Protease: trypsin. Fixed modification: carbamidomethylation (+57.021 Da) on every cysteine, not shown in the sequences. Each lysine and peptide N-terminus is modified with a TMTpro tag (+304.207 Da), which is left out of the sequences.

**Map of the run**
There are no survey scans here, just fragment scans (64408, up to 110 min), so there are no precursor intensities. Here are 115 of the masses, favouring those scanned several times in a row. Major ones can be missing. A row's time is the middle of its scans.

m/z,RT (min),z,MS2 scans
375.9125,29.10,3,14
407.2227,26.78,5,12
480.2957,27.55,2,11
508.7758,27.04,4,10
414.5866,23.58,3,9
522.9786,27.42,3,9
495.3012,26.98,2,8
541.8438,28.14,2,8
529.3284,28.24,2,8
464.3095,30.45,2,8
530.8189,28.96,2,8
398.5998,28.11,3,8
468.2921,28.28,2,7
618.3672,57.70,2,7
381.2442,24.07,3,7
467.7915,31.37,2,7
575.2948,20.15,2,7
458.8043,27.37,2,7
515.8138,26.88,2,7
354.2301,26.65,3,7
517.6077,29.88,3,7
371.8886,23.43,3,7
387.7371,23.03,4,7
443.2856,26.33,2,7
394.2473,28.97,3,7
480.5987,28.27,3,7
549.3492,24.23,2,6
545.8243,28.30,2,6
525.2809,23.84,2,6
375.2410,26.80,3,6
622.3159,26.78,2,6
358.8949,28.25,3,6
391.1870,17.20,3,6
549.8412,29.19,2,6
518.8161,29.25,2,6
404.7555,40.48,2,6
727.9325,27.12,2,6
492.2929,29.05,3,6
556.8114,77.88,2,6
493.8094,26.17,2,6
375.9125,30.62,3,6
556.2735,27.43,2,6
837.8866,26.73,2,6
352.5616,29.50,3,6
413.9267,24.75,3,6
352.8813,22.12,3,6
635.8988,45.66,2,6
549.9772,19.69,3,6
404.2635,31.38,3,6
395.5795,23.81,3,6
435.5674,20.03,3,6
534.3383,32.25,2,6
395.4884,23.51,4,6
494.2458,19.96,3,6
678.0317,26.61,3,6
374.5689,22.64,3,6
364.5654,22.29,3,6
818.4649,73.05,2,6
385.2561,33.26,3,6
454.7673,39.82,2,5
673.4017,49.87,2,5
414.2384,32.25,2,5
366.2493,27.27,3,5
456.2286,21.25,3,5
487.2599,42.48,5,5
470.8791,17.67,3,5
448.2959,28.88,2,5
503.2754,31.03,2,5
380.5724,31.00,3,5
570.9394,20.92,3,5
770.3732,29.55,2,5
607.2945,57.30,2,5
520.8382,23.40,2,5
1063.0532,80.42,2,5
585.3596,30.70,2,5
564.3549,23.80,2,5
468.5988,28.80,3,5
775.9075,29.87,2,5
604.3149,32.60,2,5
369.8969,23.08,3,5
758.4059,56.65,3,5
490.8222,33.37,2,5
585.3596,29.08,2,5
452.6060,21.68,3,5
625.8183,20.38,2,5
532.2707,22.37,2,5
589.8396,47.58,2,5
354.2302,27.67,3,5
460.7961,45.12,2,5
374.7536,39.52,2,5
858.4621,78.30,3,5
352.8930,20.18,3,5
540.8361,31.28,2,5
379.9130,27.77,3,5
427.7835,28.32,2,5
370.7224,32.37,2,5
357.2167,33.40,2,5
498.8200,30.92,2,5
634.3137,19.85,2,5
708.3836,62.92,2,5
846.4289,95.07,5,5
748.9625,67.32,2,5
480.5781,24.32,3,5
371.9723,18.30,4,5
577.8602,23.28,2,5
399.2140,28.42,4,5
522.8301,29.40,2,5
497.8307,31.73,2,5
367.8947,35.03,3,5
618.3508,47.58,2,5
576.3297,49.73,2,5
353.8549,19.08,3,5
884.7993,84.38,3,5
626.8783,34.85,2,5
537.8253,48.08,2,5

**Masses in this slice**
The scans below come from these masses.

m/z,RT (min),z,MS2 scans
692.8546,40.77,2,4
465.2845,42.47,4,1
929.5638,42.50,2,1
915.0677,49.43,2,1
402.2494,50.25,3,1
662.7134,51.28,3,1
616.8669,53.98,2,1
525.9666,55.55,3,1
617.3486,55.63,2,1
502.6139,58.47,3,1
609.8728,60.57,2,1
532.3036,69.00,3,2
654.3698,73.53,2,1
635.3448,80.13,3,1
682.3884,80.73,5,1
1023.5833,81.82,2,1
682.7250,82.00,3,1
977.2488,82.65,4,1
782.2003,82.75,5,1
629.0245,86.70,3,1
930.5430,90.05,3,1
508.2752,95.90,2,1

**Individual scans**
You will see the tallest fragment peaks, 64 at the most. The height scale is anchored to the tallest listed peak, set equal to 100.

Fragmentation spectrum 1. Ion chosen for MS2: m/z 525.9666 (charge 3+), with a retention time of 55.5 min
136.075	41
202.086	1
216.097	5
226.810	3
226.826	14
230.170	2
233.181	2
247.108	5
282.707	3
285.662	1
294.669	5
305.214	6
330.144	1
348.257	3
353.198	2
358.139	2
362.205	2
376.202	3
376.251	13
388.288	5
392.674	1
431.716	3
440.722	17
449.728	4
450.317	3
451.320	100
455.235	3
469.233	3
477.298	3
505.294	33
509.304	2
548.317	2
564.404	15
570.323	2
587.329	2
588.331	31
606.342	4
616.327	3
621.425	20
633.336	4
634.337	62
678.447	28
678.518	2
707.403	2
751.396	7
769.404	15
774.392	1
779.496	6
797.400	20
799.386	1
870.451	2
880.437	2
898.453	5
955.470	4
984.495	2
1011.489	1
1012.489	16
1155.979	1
Proposed peptide: SYDVENIK (90%)
Peaks accounted for: 451.320 is y1 | 136.075 is imm(Y) | 678.447 is y3 | 1012.489 is b6 | 769.404 is b4 | 564.404 is y2 | 751.396 is b4-H2O | 305.214 is whole tag | 898.453 is b5 | 282.707 is y2++ | 870.451 is a5 | 880.437 is b5-H2O | 984.495 is a6

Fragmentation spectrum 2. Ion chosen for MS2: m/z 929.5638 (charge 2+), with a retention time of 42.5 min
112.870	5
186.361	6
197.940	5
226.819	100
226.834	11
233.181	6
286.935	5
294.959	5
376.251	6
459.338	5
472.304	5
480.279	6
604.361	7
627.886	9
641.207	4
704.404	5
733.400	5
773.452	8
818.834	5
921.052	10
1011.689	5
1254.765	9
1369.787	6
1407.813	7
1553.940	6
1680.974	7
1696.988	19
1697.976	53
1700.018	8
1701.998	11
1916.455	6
Proposed peptide: AIDENKQK (99%)
Peaks accounted for: 921.052 is precursor-NH3++ | 627.886 is y5++ | 1254.765 is y5 | 604.361 is b3 | 1407.813 is b7 | 1369.787 is y6 | 376.251 is b1 | 704.404 is b7++ | 733.400 is b4 | 1011.689 is y3

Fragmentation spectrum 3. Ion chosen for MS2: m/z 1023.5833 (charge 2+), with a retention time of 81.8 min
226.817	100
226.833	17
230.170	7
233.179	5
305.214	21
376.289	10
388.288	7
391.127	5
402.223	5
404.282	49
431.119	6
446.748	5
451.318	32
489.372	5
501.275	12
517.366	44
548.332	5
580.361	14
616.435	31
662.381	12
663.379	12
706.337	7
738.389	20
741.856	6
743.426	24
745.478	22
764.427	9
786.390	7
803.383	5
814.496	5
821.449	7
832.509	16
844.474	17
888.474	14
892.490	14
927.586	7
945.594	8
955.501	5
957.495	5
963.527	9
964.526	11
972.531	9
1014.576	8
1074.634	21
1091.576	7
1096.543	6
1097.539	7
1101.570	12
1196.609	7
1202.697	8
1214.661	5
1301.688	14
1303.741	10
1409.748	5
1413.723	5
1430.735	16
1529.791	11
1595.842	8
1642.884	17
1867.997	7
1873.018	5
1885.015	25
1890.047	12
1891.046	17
Proposed peptide: VLVESLEQTYEK (99%)
Peaks accounted for: 404.282 is b1 | 517.366 is b2 | 451.318 is y1 | 616.435 is b3 | 743.426 is y3 | 745.478 is b4 | 305.214 is whole tag | 1074.634 is b7 | 1642.884 is y11 | 844.474 is y4 | 1430.735 is y9 | 832.509 is b5 | 580.361 is y2 | 1301.688 is y8 | 1101.570 is y6 | 1529.791 is y10 | 376.289 is a1 | 1303.741 is b9 | 972.531 is y5 | 1014.576 is precursor-H2O++ | 1595.842 is b11 | 1202.697 is b8 | 945.594 is b6 | 927.586 is b6-H2O | 955.501 is y5-NH3 | 814.496 is b5-H2O | 489.372 is a2 | 1214.661 is y7
Likely also present: NMITGAAQM[Oxidation]DGAILVVAATDGPM[Oxidation]PQTR [z=3] - 501.275 is y4 | 663.379 is b3 | 764.427 is b4 | 821.449 is b5 | 892.490 is b6 | 963.527 is b7 | 1091.576 is b8

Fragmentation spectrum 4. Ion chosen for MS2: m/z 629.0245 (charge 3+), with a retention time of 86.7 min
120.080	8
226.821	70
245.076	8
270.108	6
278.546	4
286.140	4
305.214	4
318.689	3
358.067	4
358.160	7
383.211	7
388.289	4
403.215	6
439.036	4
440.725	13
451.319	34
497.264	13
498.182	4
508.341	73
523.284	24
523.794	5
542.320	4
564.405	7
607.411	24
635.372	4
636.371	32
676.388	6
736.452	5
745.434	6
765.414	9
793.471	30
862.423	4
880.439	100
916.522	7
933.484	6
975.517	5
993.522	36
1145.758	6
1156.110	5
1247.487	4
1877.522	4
Proposed peptide: SMIQ[Deamidated]DLVGEVGK (99%)
Peaks accounted for: 880.439 is b5 | 508.341 is y2 | 993.522 is b6 | 451.319 is y1 | 636.371 is b3 | 793.471 is y5 | 607.411 is y3 | 523.284 is b2 | 765.414 is b4 | 245.076 is internal-Q[Deamidated]D | 358.160 is internal-IQ[Deamidated]D | 736.452 is y4 | 975.517 is b6-H2O | 286.140 is internal-VGE | 862.423 is b5-H2O | 305.214 is whole tag

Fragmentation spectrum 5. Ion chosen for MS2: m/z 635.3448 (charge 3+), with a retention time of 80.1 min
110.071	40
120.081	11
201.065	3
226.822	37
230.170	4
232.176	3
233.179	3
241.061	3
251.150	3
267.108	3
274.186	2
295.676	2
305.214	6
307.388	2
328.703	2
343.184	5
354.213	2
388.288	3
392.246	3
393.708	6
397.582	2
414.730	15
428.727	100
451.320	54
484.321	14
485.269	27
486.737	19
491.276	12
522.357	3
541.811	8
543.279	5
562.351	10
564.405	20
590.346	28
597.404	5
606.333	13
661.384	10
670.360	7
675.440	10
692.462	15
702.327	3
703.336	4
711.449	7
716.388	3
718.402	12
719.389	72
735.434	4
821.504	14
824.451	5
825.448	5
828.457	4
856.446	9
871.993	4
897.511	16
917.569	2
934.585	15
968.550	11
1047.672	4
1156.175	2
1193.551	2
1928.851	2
Proposed peptide: STPAGGM[Oxidation]YRDPK (45%)
Peaks accounted for: 451.320 is y1 | 590.346 is b3 | 718.402 is b5 | 562.351 is a3 | 661.384 is b4 | 305.214 is whole tag | 392.246 is b1
Likely also present: EGVEHLLEQIK [z=3] - 491.276 is b2 | 564.405 is y2 | 692.462 is y3 | 719.389 is b4 | 821.504 is y4 | 856.446 is b5 | 934.585 is y5 | 1047.672 is y6

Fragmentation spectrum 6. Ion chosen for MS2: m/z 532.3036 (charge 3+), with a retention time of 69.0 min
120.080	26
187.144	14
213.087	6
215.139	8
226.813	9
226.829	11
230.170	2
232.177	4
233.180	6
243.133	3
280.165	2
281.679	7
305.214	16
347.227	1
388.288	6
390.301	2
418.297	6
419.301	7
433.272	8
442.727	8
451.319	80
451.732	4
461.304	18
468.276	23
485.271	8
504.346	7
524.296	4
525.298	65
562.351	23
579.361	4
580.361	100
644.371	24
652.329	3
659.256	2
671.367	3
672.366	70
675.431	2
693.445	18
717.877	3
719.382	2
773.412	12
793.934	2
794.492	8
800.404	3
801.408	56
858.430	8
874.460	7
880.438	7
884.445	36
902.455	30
Proposed peptide: YGFETLEK (99%)
Peaks accounted for: 580.361 is y2 | 451.319 is y1 | 672.366 is b3 | 525.298 is b2 | 801.408 is b4 | 884.445 is b5-H2O | 902.455 is b5 | 120.080 is imm(F) | 644.371 is a3 | 468.276 is b1 | 562.351 is y2-H2O | 693.445 is y3 | 305.214 is whole tag | 187.144 is internal-TL-CO | 773.412 is a4 | 794.492 is y4 | 215.139 is internal-TL | 281.679 is y2-H2O++ | 874.460 is a5 | 243.133 is internal-LE | 675.431 is y3-H2O | 347.227 is y3++

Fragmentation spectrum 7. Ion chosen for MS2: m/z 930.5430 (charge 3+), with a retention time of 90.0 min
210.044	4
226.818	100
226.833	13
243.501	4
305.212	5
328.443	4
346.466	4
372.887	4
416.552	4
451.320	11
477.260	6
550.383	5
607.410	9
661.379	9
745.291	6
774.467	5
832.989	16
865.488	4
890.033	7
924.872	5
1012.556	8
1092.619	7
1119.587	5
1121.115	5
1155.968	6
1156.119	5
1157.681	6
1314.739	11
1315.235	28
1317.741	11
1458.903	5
Proposed peptide: GDLALEESLKLFEEGVK (99%)
Peaks accounted for: 832.989 is b10++ | 451.320 is y1 | 661.379 is b4 | 607.410 is y3 | 1012.556 is y6 | 477.260 is b2 | 924.872 is precursor-NH3+++ | 1119.587 is b8 | 774.467 is b5 | 305.212 is whole tag | 550.383 is y2 | 865.488 is y5

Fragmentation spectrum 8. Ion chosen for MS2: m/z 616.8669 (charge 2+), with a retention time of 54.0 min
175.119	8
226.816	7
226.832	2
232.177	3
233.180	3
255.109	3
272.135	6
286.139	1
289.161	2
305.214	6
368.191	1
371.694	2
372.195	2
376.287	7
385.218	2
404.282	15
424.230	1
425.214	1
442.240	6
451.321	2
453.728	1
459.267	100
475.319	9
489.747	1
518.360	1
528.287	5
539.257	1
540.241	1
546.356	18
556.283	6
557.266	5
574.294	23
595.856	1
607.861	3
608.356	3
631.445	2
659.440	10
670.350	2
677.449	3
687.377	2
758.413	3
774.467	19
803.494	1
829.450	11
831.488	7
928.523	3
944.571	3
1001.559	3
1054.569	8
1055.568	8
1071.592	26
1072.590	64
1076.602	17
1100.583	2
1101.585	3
Proposed peptide: VAALN[Deamidated]GLNR (99%)
Peaks accounted for: 459.267 is y4 | 574.294 is y5 | 774.467 is b5 | 546.356 is b3 | 404.282 is b1 | 829.450 is y8 | 659.440 is b4 | 475.319 is b2 | 175.119 is y1 | 831.488 is b6 | 376.287 is a1 | 272.135 is y2-NH3 | 305.214 is whole tag | 442.240 is y4-NH3 | 557.266 is y5-NH3 | 608.356 is precursor-NH3++ | 758.413 is y7 | 607.861 is precursor-H2O++ | 944.571 is b7 | 687.377 is y6 | 631.445 is a4 | 385.218 is y3-NH3 | 289.161 is y2 | 670.350 is y6-NH3 | 518.360 is a3 | 803.494 is a6 | 286.139 is internal-LN[Deamidated]G

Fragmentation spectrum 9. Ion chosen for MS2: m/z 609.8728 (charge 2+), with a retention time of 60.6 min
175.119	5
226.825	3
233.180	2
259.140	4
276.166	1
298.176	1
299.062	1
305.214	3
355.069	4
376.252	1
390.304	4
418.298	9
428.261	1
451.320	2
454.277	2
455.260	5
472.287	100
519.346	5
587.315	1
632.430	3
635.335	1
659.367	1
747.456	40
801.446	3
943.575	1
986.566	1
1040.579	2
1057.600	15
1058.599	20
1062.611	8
Proposed peptide: ITIDPVTR (99%)
Peaks accounted for: 472.287 is y4 | 747.456 is b4 | 418.298 is b1 | 455.260 is y4-NH3 | 175.119 is y1 | 519.346 is b2 | 259.140 is y2-NH3 | 390.304 is a1 | 801.446 is y7 | 632.430 is b3 | 305.214 is whole tag | 454.277 is y4-H2O | 298.176 is internal-PVT | 276.166 is y2 | 943.575 is b6 | 587.315 is y5

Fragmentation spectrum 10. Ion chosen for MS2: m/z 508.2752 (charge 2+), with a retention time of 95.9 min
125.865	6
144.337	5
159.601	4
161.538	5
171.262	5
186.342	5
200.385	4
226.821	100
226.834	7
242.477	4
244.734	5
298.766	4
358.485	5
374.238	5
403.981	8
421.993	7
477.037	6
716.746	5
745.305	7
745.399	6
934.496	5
Proposed peptide: unidentified

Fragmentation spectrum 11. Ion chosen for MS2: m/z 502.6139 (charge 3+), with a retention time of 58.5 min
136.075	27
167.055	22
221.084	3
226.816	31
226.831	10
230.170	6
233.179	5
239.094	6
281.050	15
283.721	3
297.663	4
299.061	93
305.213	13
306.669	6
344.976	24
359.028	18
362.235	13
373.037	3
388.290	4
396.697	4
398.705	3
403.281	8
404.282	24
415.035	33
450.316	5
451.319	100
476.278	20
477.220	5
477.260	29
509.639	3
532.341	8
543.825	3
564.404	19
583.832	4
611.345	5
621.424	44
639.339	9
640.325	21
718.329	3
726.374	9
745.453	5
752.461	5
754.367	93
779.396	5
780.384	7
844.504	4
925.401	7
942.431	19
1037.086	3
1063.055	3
Proposed peptide: GN[Deamidated]YNMGLK (55%); or GNYN[Deamidated]MGLK (40%)
Peaks accounted for, taking the likeliest candidate: 451.319 is y1 | 754.367 is b4 | 621.424 is y3 | 477.260 is b2 | 136.075 is imm(Y) | 640.325 is b3 | 564.404 is y2 | 942.431 is b6 | 305.213 is whole tag | 362.235 is b1 | 726.374 is a4 | 925.401 is b6-NH3 | 752.461 is y4

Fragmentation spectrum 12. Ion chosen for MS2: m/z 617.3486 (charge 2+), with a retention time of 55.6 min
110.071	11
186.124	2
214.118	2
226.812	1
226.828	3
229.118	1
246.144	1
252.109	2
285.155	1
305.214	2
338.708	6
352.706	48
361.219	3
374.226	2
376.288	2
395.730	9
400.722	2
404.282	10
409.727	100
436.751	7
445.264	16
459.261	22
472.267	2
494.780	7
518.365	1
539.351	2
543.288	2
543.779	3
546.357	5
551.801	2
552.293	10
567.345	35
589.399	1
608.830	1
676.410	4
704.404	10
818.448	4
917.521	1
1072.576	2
Proposed peptide: VYHNVANL (99%)
Peaks accounted for: 409.727 is b4++ | 567.345 is b2 | 459.261 is b5++ | 110.071 is imm(H) | 704.404 is b3 | 404.282 is b1 | 494.780 is b6++ | 818.448 is b4 | 676.410 is a3 | 186.124 is internal-NV-CO | 214.118 is internal-NV | 400.722 is b4-H2O++ | 376.288 is a1 | 252.109 is internal-HN | 539.351 is a2 | 551.801 is b7++ | 305.214 is whole tag | 543.288 is b7-NH3++ | 229.118 is y2-NH3 | 246.144 is y2 | 285.155 is internal-NVA | 917.521 is b5 | 608.830 is precursor-NH3++

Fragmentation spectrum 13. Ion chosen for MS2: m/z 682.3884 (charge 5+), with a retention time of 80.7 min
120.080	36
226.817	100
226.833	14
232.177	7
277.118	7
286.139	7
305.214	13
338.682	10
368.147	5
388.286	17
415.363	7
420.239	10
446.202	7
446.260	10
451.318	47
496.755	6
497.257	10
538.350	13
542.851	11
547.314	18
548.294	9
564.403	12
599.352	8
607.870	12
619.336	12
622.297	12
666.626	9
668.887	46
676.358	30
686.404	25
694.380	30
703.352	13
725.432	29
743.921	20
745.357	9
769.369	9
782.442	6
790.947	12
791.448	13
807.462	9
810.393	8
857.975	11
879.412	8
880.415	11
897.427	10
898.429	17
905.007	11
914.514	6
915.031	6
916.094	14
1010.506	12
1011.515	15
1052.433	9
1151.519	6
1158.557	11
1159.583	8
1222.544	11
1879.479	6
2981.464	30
Proposed peptide: DQAGIDKIMIDLDGTENKSK (99%)
Peaks accounted for: 451.318 is y1 | 668.887 is b7++ | 676.358 is b4 | 725.432 is b8++ | 686.404 is y7++ | 743.921 is y8++ | 305.214 is whole tag | 538.350 is y2 | 791.448 is y9-H2O++ | 619.336 is b3 | 790.947 is b9++ | 542.851 is y4++ | 857.975 is y10++ | 905.007 is b11++ | 420.239 is b1 | 548.294 is b2 | 286.139 is internal-GID | 914.514 is y11++ | 782.442 is b9-NH3++

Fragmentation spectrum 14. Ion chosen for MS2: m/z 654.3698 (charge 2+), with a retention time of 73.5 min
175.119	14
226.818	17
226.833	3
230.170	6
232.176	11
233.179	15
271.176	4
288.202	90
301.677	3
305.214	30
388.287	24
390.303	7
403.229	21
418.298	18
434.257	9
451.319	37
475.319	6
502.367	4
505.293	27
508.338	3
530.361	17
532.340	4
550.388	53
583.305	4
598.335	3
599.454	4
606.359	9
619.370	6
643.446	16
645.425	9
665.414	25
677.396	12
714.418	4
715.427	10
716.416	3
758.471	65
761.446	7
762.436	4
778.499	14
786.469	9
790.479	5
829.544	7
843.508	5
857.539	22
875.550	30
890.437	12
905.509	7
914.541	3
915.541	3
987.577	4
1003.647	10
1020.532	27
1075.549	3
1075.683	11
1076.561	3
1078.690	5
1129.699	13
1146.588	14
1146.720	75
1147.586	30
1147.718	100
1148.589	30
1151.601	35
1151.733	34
Proposed peptide: IGMAIDDLR (99%)
Peaks accounted for: 288.202 is y2 | 305.214 is whole tag | 1020.532 is b7 | 403.229 is y3 | 418.298 is b1 | 175.119 is y1 | 677.396 is b4 | 890.437 is y8 | 606.359 is b3 | 905.509 is b6 | 390.303 is a1 | 475.319 is b2 | 790.479 is b5 | 271.176 is y2-NH3

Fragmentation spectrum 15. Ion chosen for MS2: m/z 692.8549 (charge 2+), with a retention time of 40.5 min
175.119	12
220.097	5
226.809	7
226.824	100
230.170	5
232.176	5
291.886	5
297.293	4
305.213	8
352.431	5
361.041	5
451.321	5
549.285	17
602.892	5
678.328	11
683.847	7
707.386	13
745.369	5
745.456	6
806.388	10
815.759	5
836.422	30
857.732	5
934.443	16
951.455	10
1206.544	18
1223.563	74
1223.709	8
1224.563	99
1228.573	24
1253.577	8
Proposed peptide: EN[Deamidated]EQQYIR (99%)
Peaks accounted for: 836.422 is y6 | 549.285 is b2 | 934.443 is b5 | 707.386 is y5 | 175.119 is y1 | 678.328 is b3 | 806.388 is b4 | 951.455 is y7 | 305.213 is whole tag | 683.847 is precursor-H2O++

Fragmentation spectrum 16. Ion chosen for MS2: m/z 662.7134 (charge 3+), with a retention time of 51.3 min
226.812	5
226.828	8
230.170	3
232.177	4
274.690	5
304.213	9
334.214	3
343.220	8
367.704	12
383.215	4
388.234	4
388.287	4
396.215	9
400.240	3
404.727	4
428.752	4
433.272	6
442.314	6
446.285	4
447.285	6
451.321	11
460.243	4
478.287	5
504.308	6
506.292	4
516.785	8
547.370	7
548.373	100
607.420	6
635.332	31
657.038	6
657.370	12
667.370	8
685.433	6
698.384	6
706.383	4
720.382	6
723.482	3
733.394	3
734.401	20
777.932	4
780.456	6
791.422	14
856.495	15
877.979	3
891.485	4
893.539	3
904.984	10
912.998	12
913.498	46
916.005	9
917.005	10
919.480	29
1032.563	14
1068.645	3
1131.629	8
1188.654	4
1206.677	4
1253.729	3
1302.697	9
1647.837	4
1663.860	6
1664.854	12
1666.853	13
Proposed peptide: QAYILQNEDKR (90%)
Peaks accounted for: 657.370 is precursor-NH3+++ iso1 | 304.213 is y2++ | 667.370 is b3 | 433.272 is b1 | 780.456 is b4 | 607.420 is y2 | 504.308 is b2 | 657.038 is precursor-NH3+++ | 1206.677 is y7 | 1188.654 is y7-H2O | 733.394 is y9-NH3++ | 893.539 is b5

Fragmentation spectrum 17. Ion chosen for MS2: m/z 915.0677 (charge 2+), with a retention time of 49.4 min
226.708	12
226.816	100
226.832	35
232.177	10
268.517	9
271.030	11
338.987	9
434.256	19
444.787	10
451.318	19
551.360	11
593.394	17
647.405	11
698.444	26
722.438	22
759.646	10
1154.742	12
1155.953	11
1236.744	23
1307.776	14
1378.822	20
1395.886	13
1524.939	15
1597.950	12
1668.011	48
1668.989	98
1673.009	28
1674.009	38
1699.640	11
Proposed peptide: EGALKEAAK (99%)
Peaks accounted for: 698.444 is y8++ | 1236.744 is b6 | 722.438 is y4 | 1378.822 is b8 | 451.318 is y1 | 434.256 is b1 | 593.394 is y3 | 1307.776 is b7 | 1395.886 is y8 | 1154.742 is y5

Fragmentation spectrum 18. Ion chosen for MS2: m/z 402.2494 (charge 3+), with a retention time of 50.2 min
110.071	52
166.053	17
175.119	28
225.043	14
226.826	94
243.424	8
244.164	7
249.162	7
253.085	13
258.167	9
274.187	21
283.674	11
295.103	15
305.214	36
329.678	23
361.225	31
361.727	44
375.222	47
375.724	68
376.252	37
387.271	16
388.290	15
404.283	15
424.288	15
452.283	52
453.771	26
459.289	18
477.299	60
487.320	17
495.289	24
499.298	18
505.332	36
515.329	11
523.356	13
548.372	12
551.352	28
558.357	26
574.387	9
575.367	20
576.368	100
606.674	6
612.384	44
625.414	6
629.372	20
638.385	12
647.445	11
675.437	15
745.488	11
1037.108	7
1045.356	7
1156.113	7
Proposed peptide: ATVNQLVR (99%)
Peaks accounted for: 576.368 is b3 | 477.299 is b2 | 376.252 is b1 | 305.214 is whole tag | 175.119 is y1 | 558.357 is b3-H2O | 274.187 is y2 | 629.372 is y5 | 459.289 is b2-H2O | 387.271 is y3 | 548.372 is a3 | 515.329 is y4 | 258.167 is y4++

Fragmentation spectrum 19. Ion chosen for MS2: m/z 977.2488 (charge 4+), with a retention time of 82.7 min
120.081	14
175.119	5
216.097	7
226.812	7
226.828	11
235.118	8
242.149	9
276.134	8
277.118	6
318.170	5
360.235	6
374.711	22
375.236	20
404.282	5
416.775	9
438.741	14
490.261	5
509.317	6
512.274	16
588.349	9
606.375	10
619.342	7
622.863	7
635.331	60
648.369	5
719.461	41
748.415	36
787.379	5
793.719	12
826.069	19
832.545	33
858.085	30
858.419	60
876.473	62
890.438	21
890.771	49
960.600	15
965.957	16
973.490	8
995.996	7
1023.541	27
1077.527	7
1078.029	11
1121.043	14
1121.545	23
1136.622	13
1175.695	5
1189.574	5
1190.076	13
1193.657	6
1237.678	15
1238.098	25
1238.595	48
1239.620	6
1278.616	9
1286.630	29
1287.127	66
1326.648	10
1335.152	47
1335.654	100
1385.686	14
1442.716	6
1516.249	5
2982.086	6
Proposed peptide: NSEIQFLTPPPHSYYEMIPERVPGVTEDISR (99%)
Peaks accounted for: 1335.654 is y23++ iso1 | 1287.127 is y22++ iso1 | 876.473 is b5 | 635.331 is b3 | 858.419 is y22+++ iso1 | 890.771 is y23+++ iso1 | 1238.595 is y21++ iso1 | 1335.152 is y23++ | 748.415 is b4 | 858.085 is y22+++ | 1286.630 is y22++ | 1023.541 is b6 | 1238.098 is y21++ | 1121.545 is y19++ iso1 | 890.438 is y23+++ | 375.236 is y3 | 1237.678 is b8 | 120.081 is imm(F) | 1385.686 is y24++ | 1121.043 is y19++ | 1190.076 is y20++ iso1 | 1136.622 is b7 | 1078.029 is y18++ iso1 | 1326.648 is y23-NH3++ | 242.149 is internal-IQ | 276.134 is internal-QF | 235.118 is internal-PH | 973.490 is y9 | 1077.527 is y18++ | 995.996 is y17++ | 490.261 is y4 | 175.119 is y1 | 1189.574 is y20++

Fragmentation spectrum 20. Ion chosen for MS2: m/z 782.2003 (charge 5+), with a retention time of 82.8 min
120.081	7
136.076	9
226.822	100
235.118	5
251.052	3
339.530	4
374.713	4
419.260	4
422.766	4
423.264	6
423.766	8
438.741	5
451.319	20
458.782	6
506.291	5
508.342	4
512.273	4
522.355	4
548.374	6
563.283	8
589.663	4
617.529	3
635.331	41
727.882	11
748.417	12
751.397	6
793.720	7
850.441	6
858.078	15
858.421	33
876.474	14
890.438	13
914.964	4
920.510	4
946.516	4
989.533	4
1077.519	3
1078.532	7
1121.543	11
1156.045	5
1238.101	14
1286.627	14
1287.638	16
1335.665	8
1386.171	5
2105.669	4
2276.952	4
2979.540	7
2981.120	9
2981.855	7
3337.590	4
Proposed peptide: NSEIQFLTPPPHSYYEMIPERVPGVTEDISR via the M+1 peak (90%)
Peaks accounted for: 635.331 is b3 | 1238.101 is y21++ | 876.474 is b5 | 1286.627 is y22++ | 890.438 is y23+++ | 748.417 is b4 | 727.882 is y13++ | 136.076 is imm(Y) | 120.081 is imm(F) | 506.291 is b2 | 419.260 is b1

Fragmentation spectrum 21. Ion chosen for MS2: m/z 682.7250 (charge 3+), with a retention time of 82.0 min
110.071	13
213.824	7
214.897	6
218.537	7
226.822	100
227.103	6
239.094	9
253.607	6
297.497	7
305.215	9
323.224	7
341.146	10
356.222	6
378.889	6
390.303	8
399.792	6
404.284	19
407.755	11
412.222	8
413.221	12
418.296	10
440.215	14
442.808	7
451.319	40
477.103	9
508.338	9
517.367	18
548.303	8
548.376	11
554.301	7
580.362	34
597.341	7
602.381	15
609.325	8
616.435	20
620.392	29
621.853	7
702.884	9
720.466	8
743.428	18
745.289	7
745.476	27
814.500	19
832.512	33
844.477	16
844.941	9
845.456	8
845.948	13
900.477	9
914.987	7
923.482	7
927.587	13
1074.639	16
Same neutral mass as scan 3, in a different charge state and at about the same time. The peaks in common include scan 3's b3, b4, b5, b7, y1, y2, y3 and y4.
Proposed peptide: VLVESLEQTYEK (99%)
Peaks accounted for: 451.319 is y1 | 580.362 is y2 | 832.512 is b5 | 745.476 is b4 | 616.435 is b3 | 814.500 is b5-H2O | 404.284 is b1 | 743.428 is y3 | 517.367 is b2 | 1074.639 is b7 | 844.477 is y4 | 927.587 is b6-H2O | 305.215 is whole tag | 548.303 is y11+++

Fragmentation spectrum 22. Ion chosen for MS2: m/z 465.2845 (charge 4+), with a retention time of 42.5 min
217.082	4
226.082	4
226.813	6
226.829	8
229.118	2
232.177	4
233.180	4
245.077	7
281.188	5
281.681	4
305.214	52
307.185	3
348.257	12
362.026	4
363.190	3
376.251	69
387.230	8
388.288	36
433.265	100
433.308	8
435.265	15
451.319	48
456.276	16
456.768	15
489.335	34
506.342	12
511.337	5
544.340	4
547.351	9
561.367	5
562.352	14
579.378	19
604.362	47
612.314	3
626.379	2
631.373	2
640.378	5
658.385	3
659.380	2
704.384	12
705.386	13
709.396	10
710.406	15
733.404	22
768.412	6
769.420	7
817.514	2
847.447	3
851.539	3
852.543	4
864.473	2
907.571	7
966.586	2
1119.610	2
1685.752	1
The same neutral mass as scan 2, at another charge and at about the same time. The peaks in common include that scan's b1, b3 and b4.
Proposed peptide: AIDENKQK (99%)
Peaks accounted for: 376.251 is b1 | 305.214 is whole tag | 451.319 is y1 | 604.362 is b3 | 489.335 is b2 | 733.404 is b4 | 579.378 is y2 | 562.352 is y2-NH3 | 506.342 is y3++ | 348.257 is a1 | 547.351 is internal-NK | 433.308 is y1-H2O | 245.077 is internal-DE | 640.378 is b6++ | 561.367 is y2-H2O | 281.681 is y2-NH3++ | 217.082 is internal-DE-CO | 847.447 is b5 | 631.373 is b6-H2O++ | 229.118 is internal-ID

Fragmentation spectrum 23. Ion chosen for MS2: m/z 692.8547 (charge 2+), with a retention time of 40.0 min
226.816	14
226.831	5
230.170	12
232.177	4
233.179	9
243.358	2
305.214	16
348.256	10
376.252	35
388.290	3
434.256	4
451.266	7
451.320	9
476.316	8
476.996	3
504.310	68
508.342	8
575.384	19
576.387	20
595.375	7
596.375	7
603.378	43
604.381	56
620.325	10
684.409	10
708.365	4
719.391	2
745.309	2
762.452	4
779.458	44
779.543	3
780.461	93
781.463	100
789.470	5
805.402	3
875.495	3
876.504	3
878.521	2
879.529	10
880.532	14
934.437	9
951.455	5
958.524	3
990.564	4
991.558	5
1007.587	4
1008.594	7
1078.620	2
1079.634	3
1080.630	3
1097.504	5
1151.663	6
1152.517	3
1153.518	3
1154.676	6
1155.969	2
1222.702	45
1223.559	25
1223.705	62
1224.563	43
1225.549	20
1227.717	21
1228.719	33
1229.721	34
Proposed peptide: ENEQQ[Deamidated]YIR (40%)
Peaks accounted for: 305.214 is whole tag | 934.437 is b5 | 451.266 is y3 | 951.455 is y7 | 1097.504 is b6 | 708.365 is y5 | 434.256 is b1 | 805.402 is b4

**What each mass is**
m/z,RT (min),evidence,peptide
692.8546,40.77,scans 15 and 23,EN[Deamidated]EQQYIR
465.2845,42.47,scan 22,AIDENKQK
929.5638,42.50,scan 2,AIDENKQK
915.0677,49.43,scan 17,EGALKEAAK
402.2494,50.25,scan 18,ATVNQLVR
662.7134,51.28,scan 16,QAYILQNEDKR
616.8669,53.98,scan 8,VAALN[Deamidated]GLNR
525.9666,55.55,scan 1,SYDVENIK
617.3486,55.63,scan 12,VYHNVANL
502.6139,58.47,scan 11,GN[Deamidated]YNMGLK (site uncertain)
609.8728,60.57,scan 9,ITIDPVTR
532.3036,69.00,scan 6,YGFETLEK
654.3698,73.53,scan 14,IGMAIDDLR
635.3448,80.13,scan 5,STPAGGM[Oxidation]YRDPK (only a guess)
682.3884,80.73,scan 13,DQAGIDKIMIDLDGTENKSK
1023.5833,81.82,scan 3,VLVESLEQTYEK
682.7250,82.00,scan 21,VLVESLEQTYEK
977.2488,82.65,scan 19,NSEIQFLTPPPHSYYEMIPERVPGVTEDISR
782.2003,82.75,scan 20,NSEIQFLTPPPHSYYEMIPERVPGVTEDISR via the M+1 peak
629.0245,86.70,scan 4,SMIQ[Deamidated]DLVGEVGK
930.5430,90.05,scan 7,GDLALEESLKLFEEGVK
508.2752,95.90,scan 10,no label